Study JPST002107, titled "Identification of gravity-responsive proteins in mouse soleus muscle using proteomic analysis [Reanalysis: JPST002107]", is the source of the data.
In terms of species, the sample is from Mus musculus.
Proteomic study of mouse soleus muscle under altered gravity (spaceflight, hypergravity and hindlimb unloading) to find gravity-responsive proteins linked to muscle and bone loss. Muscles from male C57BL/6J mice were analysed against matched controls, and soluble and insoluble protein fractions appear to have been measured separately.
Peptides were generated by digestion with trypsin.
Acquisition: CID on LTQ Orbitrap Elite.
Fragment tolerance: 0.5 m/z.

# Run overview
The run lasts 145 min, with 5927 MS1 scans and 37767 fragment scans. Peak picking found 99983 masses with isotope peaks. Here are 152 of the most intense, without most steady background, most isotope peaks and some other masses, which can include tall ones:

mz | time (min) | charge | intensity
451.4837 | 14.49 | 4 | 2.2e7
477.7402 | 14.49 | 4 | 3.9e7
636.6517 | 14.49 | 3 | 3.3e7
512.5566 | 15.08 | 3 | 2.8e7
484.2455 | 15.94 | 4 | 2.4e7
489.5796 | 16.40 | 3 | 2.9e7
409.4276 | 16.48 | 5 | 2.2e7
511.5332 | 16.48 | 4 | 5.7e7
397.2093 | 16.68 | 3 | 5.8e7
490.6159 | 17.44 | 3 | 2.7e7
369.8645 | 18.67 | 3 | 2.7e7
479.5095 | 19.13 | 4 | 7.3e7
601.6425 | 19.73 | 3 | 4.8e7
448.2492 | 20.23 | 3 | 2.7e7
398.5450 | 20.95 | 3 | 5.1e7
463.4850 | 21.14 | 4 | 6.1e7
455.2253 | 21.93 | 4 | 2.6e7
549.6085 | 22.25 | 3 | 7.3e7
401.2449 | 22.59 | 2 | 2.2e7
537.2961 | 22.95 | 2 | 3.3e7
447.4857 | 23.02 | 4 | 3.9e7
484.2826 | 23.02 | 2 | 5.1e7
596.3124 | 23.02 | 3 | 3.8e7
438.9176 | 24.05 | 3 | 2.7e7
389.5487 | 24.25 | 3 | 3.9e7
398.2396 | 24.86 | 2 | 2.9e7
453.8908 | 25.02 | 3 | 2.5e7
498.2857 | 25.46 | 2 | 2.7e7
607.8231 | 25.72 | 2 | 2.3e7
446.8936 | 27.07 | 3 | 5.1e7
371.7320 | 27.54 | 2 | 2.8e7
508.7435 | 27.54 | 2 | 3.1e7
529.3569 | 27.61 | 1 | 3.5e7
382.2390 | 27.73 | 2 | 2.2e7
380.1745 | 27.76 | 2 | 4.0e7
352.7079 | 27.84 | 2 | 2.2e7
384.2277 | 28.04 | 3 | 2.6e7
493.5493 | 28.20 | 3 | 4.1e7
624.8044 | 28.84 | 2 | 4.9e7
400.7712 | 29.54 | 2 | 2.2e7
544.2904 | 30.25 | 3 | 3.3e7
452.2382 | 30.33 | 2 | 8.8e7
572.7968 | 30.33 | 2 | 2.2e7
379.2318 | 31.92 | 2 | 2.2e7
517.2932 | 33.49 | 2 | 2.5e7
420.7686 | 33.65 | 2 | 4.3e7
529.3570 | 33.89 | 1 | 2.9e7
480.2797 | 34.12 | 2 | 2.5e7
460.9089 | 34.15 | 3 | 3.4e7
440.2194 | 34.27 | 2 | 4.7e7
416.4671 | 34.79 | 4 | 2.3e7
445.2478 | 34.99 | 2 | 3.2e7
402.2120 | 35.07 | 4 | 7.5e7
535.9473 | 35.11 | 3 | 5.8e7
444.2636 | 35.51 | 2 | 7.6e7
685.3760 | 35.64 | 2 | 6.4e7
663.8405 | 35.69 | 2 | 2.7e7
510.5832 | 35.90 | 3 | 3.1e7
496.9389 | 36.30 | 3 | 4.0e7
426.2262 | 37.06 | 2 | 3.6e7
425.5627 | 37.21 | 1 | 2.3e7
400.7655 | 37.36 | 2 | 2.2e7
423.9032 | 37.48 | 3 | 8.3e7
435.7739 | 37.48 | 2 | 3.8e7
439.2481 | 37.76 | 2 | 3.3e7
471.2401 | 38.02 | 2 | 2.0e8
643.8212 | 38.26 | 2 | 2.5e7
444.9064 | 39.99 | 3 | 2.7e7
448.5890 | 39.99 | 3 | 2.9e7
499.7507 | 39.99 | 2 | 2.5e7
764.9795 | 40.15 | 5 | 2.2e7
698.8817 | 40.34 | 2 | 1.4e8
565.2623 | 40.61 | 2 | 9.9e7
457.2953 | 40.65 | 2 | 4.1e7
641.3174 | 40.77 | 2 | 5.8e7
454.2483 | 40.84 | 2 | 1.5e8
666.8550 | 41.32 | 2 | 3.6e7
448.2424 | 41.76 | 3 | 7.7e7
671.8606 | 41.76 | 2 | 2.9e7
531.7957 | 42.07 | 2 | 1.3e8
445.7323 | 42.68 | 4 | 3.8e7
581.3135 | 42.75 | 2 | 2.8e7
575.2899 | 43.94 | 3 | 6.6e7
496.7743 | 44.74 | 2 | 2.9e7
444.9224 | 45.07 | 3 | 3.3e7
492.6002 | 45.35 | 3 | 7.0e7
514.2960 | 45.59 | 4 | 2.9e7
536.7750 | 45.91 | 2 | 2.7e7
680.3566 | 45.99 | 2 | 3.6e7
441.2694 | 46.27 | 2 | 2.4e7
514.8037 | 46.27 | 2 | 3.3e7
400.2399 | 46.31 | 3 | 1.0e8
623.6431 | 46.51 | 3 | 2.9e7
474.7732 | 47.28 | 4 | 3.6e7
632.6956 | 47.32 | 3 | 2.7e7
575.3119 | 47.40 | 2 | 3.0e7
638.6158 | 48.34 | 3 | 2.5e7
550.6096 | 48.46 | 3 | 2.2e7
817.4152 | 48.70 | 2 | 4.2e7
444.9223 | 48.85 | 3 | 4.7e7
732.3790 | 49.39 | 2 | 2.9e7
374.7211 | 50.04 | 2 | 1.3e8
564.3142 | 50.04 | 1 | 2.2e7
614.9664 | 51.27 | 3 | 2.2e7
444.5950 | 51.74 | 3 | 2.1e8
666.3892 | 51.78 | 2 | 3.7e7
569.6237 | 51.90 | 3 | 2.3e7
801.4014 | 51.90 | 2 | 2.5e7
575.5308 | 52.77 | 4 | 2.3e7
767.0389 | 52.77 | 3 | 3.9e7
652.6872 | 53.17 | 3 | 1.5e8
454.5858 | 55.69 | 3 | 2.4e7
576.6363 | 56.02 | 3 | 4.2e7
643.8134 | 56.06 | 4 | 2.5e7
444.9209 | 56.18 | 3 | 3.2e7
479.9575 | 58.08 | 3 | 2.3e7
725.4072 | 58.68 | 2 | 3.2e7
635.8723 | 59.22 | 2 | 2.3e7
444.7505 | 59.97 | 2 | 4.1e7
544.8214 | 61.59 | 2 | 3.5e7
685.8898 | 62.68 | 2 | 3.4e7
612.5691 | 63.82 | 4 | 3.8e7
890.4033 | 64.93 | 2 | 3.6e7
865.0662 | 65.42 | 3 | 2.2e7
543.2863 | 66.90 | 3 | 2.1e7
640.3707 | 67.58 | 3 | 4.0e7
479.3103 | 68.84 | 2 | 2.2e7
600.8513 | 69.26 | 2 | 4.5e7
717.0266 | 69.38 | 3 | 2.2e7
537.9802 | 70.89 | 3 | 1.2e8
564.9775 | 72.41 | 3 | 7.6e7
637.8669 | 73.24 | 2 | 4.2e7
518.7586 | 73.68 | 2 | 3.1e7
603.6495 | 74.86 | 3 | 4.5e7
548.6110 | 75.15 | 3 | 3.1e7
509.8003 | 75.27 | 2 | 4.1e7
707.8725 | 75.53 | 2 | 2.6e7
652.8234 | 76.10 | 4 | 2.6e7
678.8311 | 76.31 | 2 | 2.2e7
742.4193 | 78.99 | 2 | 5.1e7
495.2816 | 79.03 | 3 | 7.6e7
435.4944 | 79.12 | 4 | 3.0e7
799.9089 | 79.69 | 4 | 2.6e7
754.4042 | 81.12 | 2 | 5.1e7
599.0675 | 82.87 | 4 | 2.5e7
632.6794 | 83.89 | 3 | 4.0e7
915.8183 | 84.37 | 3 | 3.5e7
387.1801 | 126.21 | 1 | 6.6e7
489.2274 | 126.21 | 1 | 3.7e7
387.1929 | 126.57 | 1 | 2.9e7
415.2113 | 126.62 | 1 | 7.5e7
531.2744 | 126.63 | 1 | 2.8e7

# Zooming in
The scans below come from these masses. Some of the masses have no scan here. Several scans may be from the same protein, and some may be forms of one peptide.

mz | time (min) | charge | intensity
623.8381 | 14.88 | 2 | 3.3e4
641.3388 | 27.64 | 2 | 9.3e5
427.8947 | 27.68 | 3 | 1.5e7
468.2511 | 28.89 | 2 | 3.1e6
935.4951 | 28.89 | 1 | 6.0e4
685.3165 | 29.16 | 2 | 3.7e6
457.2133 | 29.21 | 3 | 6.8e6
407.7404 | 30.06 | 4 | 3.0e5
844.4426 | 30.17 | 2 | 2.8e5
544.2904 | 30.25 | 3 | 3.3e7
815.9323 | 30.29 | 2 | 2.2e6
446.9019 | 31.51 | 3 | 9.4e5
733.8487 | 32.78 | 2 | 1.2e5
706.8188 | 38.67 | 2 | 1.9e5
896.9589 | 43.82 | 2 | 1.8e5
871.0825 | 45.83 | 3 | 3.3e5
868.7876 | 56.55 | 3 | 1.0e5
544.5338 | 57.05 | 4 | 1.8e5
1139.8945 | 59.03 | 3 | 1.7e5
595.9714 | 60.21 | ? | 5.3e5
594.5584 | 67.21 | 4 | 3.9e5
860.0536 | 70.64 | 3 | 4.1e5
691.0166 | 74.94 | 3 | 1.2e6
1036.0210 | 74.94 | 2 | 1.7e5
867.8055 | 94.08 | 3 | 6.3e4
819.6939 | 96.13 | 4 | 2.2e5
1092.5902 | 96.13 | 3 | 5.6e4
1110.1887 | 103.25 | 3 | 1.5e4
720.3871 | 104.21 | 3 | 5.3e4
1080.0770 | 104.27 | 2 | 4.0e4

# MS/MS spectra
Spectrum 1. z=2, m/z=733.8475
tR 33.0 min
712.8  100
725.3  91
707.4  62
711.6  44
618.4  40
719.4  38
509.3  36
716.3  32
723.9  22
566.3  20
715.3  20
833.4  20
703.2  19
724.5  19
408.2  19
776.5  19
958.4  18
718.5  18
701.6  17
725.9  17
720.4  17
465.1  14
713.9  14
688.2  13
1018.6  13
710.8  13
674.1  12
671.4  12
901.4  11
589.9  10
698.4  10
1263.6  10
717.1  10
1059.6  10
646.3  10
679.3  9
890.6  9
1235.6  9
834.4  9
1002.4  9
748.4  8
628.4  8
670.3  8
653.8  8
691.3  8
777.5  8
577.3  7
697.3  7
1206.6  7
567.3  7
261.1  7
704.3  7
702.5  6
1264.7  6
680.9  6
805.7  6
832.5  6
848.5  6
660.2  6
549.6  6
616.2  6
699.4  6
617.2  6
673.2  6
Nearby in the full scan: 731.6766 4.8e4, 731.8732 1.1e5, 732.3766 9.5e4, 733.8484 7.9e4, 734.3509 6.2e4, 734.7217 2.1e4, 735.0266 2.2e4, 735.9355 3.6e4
Top candidate: not identified

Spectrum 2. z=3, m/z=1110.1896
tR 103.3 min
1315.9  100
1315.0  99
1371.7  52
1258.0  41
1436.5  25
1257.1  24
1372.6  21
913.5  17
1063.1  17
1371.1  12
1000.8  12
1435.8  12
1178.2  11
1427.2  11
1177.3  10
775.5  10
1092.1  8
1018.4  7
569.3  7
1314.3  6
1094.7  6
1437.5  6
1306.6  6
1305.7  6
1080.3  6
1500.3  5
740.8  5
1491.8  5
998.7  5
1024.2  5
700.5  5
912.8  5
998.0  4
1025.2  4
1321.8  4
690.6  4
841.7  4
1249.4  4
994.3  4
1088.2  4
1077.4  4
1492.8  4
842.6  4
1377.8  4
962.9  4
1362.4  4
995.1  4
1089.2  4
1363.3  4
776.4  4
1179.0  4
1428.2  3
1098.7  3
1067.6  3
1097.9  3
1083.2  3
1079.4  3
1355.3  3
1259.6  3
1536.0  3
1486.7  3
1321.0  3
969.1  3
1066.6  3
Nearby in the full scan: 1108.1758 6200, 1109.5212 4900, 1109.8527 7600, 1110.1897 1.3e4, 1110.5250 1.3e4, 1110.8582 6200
Top candidate: EEAQEIDC[+57.0215]NDEAVFQAVDFSLKQFNPGVK selected as M+1
Estimated confidence: long shot, 25%
Other contenders: EEAQEIDC[+57.0215]NDEAVFQAVDFSLKQFN[+0.9840]PGVK, long shot, 25%; EEAQEIDC[+57.0215]NDEAVFQ[+0.9840]AVDFSLKQFNPGVK, long shot, 20%; EEAQEIDC[+57.0215]NDEAVFQAVDFSLKQ[+0.9840]FNPGVK, long shot, 15%
Marked peaks for the first candidate:
569.3	b5-H2O
700.5	b6
775.5	y14++
913.5	y16++
998.0	y18++
1177.3	y21++
1257.1	y22++
1315.0	y23++
1371.1	y24++
1435.8	y25++
1486.7	b13-NH3

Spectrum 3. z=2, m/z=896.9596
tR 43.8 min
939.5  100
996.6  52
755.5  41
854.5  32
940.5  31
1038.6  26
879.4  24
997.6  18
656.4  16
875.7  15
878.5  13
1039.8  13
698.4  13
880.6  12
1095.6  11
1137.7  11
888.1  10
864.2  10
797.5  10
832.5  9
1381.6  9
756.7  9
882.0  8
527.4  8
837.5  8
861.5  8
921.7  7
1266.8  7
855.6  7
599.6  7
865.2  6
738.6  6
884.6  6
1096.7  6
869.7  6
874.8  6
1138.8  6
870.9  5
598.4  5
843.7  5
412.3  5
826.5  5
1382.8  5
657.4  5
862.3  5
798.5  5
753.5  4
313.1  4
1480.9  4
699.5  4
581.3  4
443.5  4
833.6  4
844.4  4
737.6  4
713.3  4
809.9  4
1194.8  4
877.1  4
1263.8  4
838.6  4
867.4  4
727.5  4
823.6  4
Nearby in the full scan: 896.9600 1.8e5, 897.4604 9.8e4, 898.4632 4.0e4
Top candidate: [+57.0215]-VGVVDEVVPEDQVHSK
Estimated confidence: likely, 70%
Marked peaks:
412.3	b4
527.4	b5
581.3	y5-NH3
598.4	y5
656.4	b6
657.4	b6 M+1
713.3	y6
727.5	a7
755.5	b7
756.7	b7 M+1
826.5	a8
837.5	b8-NH3
838.6	b8-NH3 M+1
854.5	b8
855.6	b8 M+1
888.1	p-H2O++
939.5	y8
940.5	y8 M+1
1038.6	y9
1137.7	y10
1138.8	y10 M+1
1266.8	y11
1381.6	y12
1382.8	y12 M+1
1480.9	y13

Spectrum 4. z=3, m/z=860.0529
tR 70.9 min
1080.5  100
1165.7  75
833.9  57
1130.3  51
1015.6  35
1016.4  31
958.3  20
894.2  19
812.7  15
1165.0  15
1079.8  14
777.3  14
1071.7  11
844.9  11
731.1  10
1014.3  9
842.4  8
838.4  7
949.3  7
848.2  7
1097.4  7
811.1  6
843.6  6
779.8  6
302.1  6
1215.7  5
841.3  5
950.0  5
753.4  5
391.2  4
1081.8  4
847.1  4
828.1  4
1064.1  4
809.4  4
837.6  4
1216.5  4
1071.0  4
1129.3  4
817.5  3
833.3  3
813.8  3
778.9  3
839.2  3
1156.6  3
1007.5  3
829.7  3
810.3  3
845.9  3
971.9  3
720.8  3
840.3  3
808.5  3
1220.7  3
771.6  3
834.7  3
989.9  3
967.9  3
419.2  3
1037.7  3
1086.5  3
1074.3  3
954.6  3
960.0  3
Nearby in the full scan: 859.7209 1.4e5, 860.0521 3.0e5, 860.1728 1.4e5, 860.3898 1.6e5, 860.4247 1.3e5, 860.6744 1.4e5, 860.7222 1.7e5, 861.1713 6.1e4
Top candidate: FTAVEDQYYC[+57.0215]VDC[+57.0215]YK[+58.0055]NFVAK
Estimated confidence: long shot, 30%
Marked peaks:
419.2	b4
731.1	y11++
812.7	y12++
894.2	y13++
954.6	b8
958.3	y14++
1015.6	y15++
1071.7	y16-H2O++
1080.5	y16++
1130.3	y17++
1165.7	y18++

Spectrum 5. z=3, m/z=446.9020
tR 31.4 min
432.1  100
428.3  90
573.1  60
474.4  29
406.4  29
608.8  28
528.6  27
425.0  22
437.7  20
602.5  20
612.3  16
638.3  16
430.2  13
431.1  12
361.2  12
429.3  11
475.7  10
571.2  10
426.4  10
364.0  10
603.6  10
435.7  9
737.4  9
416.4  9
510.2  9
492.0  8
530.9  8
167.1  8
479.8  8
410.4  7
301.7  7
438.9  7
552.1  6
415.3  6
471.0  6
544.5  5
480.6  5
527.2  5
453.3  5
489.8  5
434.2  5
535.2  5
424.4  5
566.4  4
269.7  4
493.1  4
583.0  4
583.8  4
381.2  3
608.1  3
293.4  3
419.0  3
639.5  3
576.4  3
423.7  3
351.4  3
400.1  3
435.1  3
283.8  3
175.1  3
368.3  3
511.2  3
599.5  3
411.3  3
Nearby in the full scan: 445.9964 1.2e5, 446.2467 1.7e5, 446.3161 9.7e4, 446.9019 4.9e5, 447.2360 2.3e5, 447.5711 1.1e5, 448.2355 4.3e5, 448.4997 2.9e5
Top candidate: [+57.0215]-HGEEQVKIWR
Estimated confidence: likely, 75%
Other contenders: H[+57.0215]GEEQVKIWR, long shot, 15%
Marked peaks for the first candidate:
175.1	y1
351.4	y5++
361.2	y2
381.2	b3
415.3	y6++
474.4	y3
479.8	y7++
489.8	b8++
510.2	b4
511.2	b4 M+1
544.5	y8++
573.1	y9++
602.5	y4
603.6	y4 M+1
638.3	b5
737.4	b6

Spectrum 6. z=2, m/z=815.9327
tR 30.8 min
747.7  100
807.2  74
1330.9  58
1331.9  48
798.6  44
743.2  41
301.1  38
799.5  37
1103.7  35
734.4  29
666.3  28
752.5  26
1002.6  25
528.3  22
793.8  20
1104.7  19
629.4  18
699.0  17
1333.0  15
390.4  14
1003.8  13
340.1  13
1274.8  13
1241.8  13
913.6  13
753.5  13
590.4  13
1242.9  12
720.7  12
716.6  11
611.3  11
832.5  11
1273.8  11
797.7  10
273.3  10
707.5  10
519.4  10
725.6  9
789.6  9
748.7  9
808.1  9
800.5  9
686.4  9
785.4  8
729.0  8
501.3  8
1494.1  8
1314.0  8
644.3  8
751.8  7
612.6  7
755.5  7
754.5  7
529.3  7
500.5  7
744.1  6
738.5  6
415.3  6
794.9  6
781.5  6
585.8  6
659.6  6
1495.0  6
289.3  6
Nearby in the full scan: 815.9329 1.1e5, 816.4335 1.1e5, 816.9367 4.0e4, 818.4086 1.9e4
Top candidate: HYGGLTGLNKAETAAK
Estimated confidence: near certain, 99%
Marked peaks:
273.3	a2
289.3	y3
301.1	b2
340.1	b3-H2O
390.4	y4
415.3	b4
500.5	a5
501.3	y5-H2O
519.4	y5
528.3	b5
529.3	b5 M+1
590.4	y6
611.3	b6-H2O
629.4	b6
666.3	y14++
686.4	b7
707.5	b14++
738.5	y15-H2O++
743.2	b15++
747.7	y15++
781.5	b8-H2O
807.2	p-H2O++
832.5	y8
913.6	b9
1002.6	y10
1003.8	y10 M+1
1103.7	y11
1104.7	y11 M+1
1241.8	b12
1242.9	b12 M+1
1273.8	y13
1330.9	y14
1331.9	y14 M+1
1494.1	y15
1495.0	y15 M+1

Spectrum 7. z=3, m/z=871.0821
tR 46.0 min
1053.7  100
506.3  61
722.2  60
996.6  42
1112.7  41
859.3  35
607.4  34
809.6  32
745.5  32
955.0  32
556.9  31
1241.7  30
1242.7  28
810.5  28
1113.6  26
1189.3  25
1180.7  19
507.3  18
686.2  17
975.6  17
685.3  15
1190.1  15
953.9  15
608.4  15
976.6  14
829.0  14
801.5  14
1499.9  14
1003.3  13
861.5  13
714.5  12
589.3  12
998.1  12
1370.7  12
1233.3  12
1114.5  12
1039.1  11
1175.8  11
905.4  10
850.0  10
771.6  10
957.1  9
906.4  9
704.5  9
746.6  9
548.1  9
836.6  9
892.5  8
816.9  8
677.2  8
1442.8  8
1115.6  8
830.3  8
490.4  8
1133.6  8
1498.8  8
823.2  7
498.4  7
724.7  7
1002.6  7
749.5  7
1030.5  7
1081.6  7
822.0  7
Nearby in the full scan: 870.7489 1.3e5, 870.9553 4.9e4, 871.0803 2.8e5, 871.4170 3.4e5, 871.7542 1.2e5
Top candidate: RSFDTPPPPMDEKHNYYTSISK selected as M+1
Estimated confidence: very likely, 90%
Marked peaks:
498.4	b9++
506.3	b4
507.3	b4 M+1
556.9	y9++
589.3	b5-H2O
607.4	b5
608.4	b5 M+1
685.3	y11++
704.5	b6
801.5	b7
809.6	b14-H2O++
861.5	y7
905.4	y15++
953.9	y16++
957.1	b16++
975.6	y8
1002.6	y17++
1112.7	y9
1113.6	y9 M+1
1189.3	b20++
1241.7	b11
1242.7	b11 M+1
1370.7	b12
1498.8	b13

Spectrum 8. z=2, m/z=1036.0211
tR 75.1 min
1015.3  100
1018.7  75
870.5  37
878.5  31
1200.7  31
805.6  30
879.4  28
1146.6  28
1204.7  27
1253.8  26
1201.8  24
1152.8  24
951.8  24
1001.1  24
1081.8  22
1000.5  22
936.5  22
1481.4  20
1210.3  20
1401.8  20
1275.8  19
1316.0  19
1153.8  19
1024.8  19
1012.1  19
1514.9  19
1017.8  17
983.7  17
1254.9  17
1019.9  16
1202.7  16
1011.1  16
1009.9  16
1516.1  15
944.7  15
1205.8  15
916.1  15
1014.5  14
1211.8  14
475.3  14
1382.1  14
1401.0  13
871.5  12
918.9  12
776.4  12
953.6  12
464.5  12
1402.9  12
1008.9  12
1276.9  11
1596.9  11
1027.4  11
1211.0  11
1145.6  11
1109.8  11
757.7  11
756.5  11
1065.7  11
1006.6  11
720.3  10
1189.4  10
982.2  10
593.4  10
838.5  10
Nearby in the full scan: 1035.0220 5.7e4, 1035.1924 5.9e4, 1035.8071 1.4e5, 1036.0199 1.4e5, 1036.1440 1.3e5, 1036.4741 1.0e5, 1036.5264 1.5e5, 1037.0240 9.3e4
Top candidate: EADIQNFTSFISKDSIQK
Estimated confidence: near certain, 99%
Marked peaks:
475.3	y4
805.6	y7
878.5	y15++
918.9	y8
1006.6	b9
1027.4	p-H2O++
1065.7	y9
1152.8	y10
1153.8	y10 M+1
1253.8	y11
1254.9	y11 M+1
1401.0	y12
1514.9	y13
1516.1	y13 M+1
1596.9	b14

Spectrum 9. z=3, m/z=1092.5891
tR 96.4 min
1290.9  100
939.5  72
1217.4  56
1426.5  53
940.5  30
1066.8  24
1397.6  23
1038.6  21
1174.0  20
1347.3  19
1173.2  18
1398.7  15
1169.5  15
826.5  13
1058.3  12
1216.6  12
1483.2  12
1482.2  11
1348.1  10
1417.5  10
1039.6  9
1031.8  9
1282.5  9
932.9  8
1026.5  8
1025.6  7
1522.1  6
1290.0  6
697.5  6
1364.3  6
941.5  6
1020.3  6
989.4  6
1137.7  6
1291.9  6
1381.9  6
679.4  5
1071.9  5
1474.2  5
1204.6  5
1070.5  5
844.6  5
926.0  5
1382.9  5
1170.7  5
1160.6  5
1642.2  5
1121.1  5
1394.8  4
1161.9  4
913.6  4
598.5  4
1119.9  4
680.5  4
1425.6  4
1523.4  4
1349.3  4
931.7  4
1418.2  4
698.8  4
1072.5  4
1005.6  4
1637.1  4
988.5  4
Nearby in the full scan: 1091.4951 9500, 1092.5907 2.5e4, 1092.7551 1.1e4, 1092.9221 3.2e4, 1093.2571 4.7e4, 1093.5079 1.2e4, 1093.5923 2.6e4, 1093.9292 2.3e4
Top candidate: ALQLGTLFSPAEALKVGVVDEVVPEDQVHSK
Estimated confidence: near certain, 99%
Marked peaks:
598.5	y5
679.4	b7-H2O
697.5	b7
826.5	b8-H2O
844.6	b8
931.7	b9
932.9	y17++
939.5	y8
940.5	y8 M+1
1005.6	b20++
1038.6	y9
1039.6	y9 M+1
1119.9	b22++
1137.7	y10
1169.5	b23++
1173.2	y22++
1216.6	y23++
1282.5	b25++
1397.6	y26++
1425.6	y27++
1482.2	y28++
1522.1	b29++

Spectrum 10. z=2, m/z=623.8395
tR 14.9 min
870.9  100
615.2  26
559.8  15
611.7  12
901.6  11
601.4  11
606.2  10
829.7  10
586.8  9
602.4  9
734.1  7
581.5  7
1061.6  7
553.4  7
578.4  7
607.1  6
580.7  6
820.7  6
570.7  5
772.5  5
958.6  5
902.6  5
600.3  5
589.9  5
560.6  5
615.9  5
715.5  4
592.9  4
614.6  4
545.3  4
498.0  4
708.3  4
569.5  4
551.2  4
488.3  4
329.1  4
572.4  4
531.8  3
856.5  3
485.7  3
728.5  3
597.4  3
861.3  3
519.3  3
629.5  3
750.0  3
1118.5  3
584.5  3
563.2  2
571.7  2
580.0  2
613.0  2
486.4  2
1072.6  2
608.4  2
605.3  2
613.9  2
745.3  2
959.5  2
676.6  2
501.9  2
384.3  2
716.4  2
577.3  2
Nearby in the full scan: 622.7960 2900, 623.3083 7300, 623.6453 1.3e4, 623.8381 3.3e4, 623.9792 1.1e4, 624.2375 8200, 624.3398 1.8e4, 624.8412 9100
Top candidate: K[+57.0215]C[+57.0215]SVNLANKR
Estimated confidence: long shot, 15%
Other contenders: [+57.0215]-KC[+57.0215]SVNLANKR, long shot, 10%
Marked peaks for the first candidate:
329.1	b2-NH3
488.3	y4
601.4	y5
715.5	y6
716.4	y6 M+1
901.6	y8
902.6	y8 M+1
1061.6	y9
1072.6	b9

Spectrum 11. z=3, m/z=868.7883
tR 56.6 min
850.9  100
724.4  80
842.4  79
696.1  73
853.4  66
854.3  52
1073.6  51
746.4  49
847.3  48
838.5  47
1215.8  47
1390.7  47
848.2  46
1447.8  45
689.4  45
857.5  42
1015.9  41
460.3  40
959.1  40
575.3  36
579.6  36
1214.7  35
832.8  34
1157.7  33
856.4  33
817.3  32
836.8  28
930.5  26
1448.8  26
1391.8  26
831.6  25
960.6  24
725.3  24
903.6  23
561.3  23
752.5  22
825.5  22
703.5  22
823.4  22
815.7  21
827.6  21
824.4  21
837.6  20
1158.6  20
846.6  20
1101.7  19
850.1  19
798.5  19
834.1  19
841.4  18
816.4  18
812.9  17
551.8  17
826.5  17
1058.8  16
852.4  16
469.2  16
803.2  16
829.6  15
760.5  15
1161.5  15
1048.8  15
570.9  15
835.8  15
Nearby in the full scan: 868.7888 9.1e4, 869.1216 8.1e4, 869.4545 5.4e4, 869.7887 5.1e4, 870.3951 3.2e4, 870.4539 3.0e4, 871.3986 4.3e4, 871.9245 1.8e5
Top candidate: RYAGLK[+57.0215]PEELPTC[+57.0215]ESLKDTIAR
Estimated confidence: toss-up, 50%
Other contenders: [+57.0215]-RYAGLKPEELPTC[+57.0215]ESLKDTIAR, long shot, 30%
Marked peaks for the first candidate:
460.3	y4
561.3	b5
575.3	y5
696.1	y12++
703.5	y6
746.4	b6
752.5	y13++
798.5	y7-H2O
817.3	y14++
825.5	b7-H2O
903.6	y8
930.5	y16++
1015.9	b17++
1101.7	b9
1214.7	b10
1215.8	b21++
1390.7	y12
1391.8	y12 M+1

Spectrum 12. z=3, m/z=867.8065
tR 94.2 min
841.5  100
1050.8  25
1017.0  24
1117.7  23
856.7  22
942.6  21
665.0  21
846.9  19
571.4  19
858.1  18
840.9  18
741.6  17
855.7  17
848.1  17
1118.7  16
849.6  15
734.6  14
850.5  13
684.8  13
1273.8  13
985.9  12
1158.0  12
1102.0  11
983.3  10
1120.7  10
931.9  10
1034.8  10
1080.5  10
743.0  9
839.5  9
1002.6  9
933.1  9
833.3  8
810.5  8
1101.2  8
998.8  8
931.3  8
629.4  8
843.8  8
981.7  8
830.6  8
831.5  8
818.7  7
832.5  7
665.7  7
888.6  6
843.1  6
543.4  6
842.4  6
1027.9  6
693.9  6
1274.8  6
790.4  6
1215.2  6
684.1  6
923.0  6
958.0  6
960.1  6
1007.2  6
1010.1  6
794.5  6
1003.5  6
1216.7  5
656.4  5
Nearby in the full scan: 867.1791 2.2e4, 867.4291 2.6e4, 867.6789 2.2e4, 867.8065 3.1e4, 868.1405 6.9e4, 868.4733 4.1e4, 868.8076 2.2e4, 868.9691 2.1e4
Top candidate: TGVK[+57.0215]DLTAVSNNAGVDNFGLGLLLR
Estimated confidence: long shot, 30%
Other contenders: [+57.0215]-TGVKDLTAVSNNAGVDNFGLGLLLR, long shot, 25%; TGVKD[+57.0215]LTAVSNNAGVDNFGLGLLLR, long shot, 15%
Marked peaks for the first candidate:
571.4	y5
629.4	b12++
665.0	b13++
741.6	y7
743.0	b15++
830.6	y16++
888.6	y8
931.3	b18++
942.6	b9
1002.6	y9
1003.5	y9 M+1
1080.5	y21++
1101.2	b22++
1117.7	y10
1118.7	y10 M+1
1158.0	b23++
1216.7	y11
1273.8	y12
1274.8	y12 M+1

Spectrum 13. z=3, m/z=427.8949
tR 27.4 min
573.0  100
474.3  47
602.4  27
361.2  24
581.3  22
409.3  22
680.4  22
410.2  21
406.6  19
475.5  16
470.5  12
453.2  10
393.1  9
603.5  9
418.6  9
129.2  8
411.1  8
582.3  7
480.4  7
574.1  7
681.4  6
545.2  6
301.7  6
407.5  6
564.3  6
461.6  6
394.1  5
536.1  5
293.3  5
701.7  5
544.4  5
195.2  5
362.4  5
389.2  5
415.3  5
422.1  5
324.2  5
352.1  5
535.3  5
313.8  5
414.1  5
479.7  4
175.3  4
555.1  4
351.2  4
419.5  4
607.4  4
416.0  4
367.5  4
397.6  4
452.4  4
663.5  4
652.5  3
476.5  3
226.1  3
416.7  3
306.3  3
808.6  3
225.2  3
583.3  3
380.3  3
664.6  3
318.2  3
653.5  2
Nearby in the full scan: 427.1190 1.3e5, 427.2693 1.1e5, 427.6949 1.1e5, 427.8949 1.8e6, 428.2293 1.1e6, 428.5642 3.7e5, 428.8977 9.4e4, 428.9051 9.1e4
Top candidate: HGEEQVKIWR
Estimated confidence: near certain, 99%
Marked peaks:
324.2	b3
361.2	y2
362.4	y2 M+1
415.3	y6++
453.2	b4
474.3	y3
475.5	y3 M+1
544.4	y8++
573.0	y9++
581.3	b5
582.3	b5 M+1
602.4	y4
603.5	y4 M+1
680.4	b6
681.4	b6 M+1

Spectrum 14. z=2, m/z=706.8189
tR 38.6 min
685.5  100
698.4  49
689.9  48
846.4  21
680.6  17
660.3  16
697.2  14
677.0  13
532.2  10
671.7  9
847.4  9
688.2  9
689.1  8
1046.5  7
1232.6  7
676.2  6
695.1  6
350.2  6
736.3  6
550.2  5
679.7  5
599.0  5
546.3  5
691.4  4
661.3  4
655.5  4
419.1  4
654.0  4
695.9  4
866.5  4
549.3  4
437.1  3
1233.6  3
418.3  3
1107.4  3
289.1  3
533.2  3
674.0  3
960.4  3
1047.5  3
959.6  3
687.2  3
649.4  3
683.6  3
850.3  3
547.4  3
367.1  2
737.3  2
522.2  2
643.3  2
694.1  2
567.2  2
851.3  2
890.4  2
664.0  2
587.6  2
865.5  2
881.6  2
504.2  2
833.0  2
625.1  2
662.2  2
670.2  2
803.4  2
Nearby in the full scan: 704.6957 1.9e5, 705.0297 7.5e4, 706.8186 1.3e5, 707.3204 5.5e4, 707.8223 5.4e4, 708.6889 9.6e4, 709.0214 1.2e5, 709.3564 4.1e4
Top candidate: [+43.0058]-HGESLWNQENR
Estimated confidence: very likely, 90%
Marked peaks:
289.1	y2
367.1	b3
418.3	y3
546.3	y4
549.3	b5-H2O
567.2	b5
643.3	y5-NH3
660.3	y5
661.3	y5 M+1
846.4	y6
847.4	y6 M+1
850.3	b7-NH3
959.6	y7
1046.5	y8
1047.5	y8 M+1
1107.4	b9-NH3
1232.6	y10
1233.6	y10 M+1

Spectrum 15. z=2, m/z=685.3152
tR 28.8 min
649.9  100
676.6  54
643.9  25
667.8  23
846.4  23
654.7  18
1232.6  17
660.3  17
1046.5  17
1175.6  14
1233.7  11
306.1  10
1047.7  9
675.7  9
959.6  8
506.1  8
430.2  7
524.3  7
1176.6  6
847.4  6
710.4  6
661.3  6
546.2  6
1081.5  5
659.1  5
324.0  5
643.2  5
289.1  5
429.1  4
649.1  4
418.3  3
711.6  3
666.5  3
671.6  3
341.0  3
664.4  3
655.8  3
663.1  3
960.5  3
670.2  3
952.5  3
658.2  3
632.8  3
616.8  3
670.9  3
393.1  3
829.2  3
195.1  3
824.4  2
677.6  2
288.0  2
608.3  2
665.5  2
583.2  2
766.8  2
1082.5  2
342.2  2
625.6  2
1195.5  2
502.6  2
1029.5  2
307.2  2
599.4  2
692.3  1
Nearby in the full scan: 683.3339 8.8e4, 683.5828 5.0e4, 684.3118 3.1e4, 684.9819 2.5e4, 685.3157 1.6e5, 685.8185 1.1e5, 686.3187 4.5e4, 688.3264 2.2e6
Relative to scan 14, this peptide measures about 43.01 Da lighter. The peaks in common include that scan's y2, y3, y4, y5, y6, y7, y8 and y10. Shifted by that mass: scan 14's b3 to 324.0, b5 to 524.3.
Top candidate: HGESLWNQENR
Estimated confidence: near certain, 99%
Marked peaks:
195.1	b2
289.1	y2
306.1	b3-H2O
324.0	b3
393.1	b4-H2O
418.3	y3
524.3	b5
546.2	y4
616.8	y10++
643.2	y5-NH3
660.3	y5
661.3	y5 M+1
676.6	p-H2O++
692.3	b6-H2O
710.4	b6
711.6	b6 M+1
824.4	b7
846.4	y6
847.4	y6 M+1
952.5	b8
959.6	y7
960.5	y7 M+1
1029.5	y8-NH3
1046.5	y8
1047.7	y8 M+1
1081.5	b9
1082.5	b9 M+1
1175.6	y9
1176.6	y9 M+1
1195.5	b10
1232.6	y10
1233.7	y10 M+1

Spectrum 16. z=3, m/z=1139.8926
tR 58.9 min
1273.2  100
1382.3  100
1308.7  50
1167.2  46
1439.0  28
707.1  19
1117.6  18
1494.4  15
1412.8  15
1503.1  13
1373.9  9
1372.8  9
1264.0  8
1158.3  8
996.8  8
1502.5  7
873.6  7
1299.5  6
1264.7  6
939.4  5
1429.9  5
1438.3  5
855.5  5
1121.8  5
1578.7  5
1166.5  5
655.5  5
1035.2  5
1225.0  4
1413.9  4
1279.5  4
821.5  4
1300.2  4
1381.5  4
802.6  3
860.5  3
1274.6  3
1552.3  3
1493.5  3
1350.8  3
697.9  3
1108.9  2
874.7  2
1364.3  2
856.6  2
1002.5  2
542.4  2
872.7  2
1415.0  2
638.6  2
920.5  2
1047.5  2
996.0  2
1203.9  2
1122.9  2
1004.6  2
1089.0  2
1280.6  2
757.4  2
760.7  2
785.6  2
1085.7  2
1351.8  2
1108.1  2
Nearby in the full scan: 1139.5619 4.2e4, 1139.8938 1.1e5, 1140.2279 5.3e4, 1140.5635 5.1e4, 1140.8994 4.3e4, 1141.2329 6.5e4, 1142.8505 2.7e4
Top candidate: GGAEVQIFAPDVPQ[+0.9840]MHVIDHTKGEPSERESR
Estimated confidence: toss-up, 50%
Other contenders: GGAEVQIFAPDVPQMHVIDHTKGEPSER[+0.9840]ESR, long shot, 5%
Marked peaks for the first candidate:
542.4	b6
655.5	b7
707.1	y12++
855.5	b9-H2O
856.6	b9-H2O M+1
860.5	y7
873.6	b9
874.7	b9 M+1
1117.6	y19++
1166.5	b12-H2O
1167.2	y20++
1264.0	y22-H2O++
1273.2	y22++
1308.7	y23++
1382.3	y24++
1412.8	y12
1413.9	y12 M+1
1439.0	y25++
1503.1	y26++
1552.3	y27++
1578.7	b29++

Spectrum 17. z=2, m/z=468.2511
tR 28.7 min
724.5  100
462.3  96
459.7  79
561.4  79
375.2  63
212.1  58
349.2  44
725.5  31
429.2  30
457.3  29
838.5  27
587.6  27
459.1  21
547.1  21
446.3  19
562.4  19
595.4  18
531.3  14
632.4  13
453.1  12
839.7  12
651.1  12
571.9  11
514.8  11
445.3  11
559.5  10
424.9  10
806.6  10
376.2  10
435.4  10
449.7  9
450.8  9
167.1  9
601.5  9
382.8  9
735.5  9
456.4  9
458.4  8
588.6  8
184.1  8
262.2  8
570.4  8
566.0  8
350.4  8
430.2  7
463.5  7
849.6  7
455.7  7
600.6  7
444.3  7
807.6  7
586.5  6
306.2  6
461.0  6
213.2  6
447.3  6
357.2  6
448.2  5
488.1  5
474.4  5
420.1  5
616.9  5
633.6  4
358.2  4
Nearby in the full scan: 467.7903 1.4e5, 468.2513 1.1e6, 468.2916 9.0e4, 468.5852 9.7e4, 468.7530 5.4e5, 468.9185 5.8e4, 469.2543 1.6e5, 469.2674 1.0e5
Top candidate: [+43.0058]-MSLSVLSR
Estimated confidence: very likely, 85%
Marked peaks:
375.2	b3 or y3
444.3	b4-H2O
457.3	y4-NH3
458.4	y4-NH3 M+1
459.7	p-H2O++
462.3	b4
463.5	b4 M+1
474.4	y4
561.4	y5
562.4	y5 M+1

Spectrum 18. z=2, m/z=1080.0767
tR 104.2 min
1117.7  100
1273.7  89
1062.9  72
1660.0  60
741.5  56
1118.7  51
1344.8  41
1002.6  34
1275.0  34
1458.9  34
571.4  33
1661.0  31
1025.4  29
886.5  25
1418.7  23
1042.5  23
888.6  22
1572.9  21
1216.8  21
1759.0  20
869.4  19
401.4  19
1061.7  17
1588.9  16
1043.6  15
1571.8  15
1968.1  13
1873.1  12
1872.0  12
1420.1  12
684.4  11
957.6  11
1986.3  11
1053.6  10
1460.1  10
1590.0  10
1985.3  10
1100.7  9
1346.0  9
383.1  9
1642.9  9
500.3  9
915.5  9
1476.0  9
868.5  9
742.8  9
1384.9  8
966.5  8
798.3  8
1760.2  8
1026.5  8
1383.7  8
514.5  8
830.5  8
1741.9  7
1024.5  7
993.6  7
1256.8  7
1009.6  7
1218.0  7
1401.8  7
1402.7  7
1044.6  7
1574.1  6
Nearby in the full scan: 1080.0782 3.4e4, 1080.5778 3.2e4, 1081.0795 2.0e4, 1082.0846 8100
Top candidate: DLTAVSNNAGVDNFGLGLLLR
Estimated confidence: near certain, 99%
Marked peaks:
401.4	y3
500.3	b5
514.5	y4
571.4	y5
684.4	b7-NH3
741.5	y7
798.3	b8-NH3
830.5	y16++
868.5	b9-H2O
869.4	b9-NH3
886.5	b9
888.6	y8
915.5	a10 or y18++
1002.6	y9
1024.5	b11-H2O
1042.5	b11
1043.6	b11 M+1
1100.7	y10-NH3
1117.7	y10
1118.7	y10 M+1
1216.8	y11
1218.0	y11 M+1
1256.8	y12-NH3
1273.7	y12
1344.8	y13
1346.0	y13 M+1
1401.8	b14-NH3
1402.7	b14-NH3 M+1
1418.7	b14
1458.9	y14
1571.8	b16-NH3
1572.9	y15
1574.1	y15 M+1
1588.9	b16
1590.0	b16 M+1
1642.9	y16-NH3
1660.0	y16
1661.0	y16 M+1
1759.0	b18 or y17
1872.0	b19
1873.1	b19 M+1
1968.1	b20-NH3

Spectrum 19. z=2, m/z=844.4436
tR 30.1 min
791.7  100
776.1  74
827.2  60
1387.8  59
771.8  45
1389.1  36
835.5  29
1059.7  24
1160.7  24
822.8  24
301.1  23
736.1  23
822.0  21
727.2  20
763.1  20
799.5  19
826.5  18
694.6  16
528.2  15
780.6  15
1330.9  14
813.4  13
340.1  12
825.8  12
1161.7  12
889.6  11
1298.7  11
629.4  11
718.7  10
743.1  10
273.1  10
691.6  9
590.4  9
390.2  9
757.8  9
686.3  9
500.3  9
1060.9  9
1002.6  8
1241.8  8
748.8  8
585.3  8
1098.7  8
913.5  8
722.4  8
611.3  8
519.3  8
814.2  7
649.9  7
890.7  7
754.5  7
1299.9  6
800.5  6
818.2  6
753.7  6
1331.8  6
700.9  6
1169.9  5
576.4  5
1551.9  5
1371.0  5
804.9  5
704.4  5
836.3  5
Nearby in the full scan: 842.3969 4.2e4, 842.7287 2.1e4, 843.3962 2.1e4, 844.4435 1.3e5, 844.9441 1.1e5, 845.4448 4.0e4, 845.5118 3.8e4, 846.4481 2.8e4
Against scan 6, this peptide measures about 57.02 Da heavier. Shared peaks include that scan's b2, b5, b6, b7, b9, y4, y5 and y6. Shifted by that mass, divided by the ion's charge: that scan's b12 to 1298.7, b14++ to 736.1, b15++ to 771.8, y8 to 889.6, y10 to 1059.7.
Top candidate: HYGGLTGLNK[+57.0215]AETAAK
Estimated confidence: likely, 75%
Marked peaks:
273.1	a2
301.1	b2
340.1	b3-H2O
390.2	y4
500.3	a5
519.3	y5
528.2	b5
590.4	y6
611.3	b6-H2O
629.4	b6
686.3	b7
694.6	y14++
736.1	b14++
771.8	b15++
776.1	y15++
799.5	b8
800.5	b8 M+1
835.5	p-H2O++
889.6	y8
890.7	y8 M+1
913.5	b9
1002.6	y9
1059.7	y10
1060.9	y10 M+1
1098.7	b10
1160.7	y11
1161.7	y11 M+1
1298.7	b12
1299.9	b12 M+1
1330.9	y13
1331.8	y13 M+1
1387.8	y14

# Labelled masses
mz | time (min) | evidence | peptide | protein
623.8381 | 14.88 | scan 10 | K[+57.0215]C[+57.0215]SVNLANKR (only a guess) | Fhl1, if the peptide is right
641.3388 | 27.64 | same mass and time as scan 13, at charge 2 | HGEEQVKIWR | Pgam2
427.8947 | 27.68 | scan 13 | HGEEQVKIWR | Pgam2
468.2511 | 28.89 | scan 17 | [+43.0058]-MSLSVLSR | Capza3
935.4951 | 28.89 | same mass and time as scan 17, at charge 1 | [+43.0058]-MSLSVLSR | Capza3
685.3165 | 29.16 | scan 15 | HGESLWNQENR | Pgam2
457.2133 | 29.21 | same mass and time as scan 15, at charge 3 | HGESLWNQENR | Pgam2
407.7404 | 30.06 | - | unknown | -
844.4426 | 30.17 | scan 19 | HYGGLTGLNK[+57.0215]AETAAK (uncertain) | Pgam2 (or a close relative), if the peptide is right
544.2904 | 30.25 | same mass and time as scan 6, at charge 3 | HYGGLTGLNKAETAAK | Pgam2 (or a close relative)
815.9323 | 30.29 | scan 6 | HYGGLTGLNKAETAAK | Pgam2 (or a close relative)
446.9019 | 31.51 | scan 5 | [+57.0215]-HGEEQVKIWR (site uncertain) | Pgam2
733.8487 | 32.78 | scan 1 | unknown | -
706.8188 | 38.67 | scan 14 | [+43.0058]-HGESLWNQENR | Pgam2
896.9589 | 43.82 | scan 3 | [+57.0215]-VGVVDEVVPEDQVHSK (uncertain) | Eci1, if the peptide is right
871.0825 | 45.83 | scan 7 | RSFDTPPPPMDEKHNYYTSISK selected as M+1 | Pgam2
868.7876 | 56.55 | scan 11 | RYAGLK[+57.0215]PEELPTC[+57.0215]ESLKDTIAR (uncertain) | Pgam2, if the peptide is right
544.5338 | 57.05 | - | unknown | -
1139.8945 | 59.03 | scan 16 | GGAEVQIFAPDVPQ[+0.9840]MHVIDHTKGEPSERESR (only a guess) | Gatd3, if the peptide is right
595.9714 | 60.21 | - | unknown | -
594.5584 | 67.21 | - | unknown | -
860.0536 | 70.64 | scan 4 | FTAVEDQYYC[+57.0215]VDC[+57.0215]YK[+58.0055]NFVAK (only a guess) | Fhl1, if the peptide is right
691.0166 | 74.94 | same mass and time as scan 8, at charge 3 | EADIQNFTSFISKDSIQK | Eci1
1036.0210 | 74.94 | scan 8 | EADIQNFTSFISKDSIQK | Eci1
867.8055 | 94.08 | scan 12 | TGVK[+57.0215]DLTAVSNNAGVDNFGLGLLLR (only a guess) | Oxct1, if the peptide is right
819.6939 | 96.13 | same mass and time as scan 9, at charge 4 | ALQLGTLFSPAEALKVGVVDEVVPEDQVHSK | Eci1
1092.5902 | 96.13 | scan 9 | ALQLGTLFSPAEALKVGVVDEVVPEDQVHSK | Eci1
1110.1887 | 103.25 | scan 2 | EEAQEIDC[+57.0215]NDEAVFQAVDFSLKQFNPGVK selected as M+1 (modification uncertain) | Kng1
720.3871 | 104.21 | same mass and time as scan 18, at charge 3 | DLTAVSNNAGVDNFGLGLLLR | Oxct1
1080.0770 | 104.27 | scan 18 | DLTAVSNNAGVDNFGLGLLLR | Oxct1

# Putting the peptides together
- Scans 5, 6, 7, 13, 14 and 15: 4 peptides of Phosphoglycerate mutase 2 (Pgam2, O70250). These scans cover residues 11-21 and 91-138 of its 253 residues. 1 of the peptides could also come from a close relative. Scans 11 and 19 may belong here too.
- Scans 8 and 9: 2 peptides of Enoyl-CoA delta isomerase 1, mitochondrial (Eci1, P42125). These scans cover residues 192-222 and 258-275 of its 289 residues. Scan 3 may belong here too.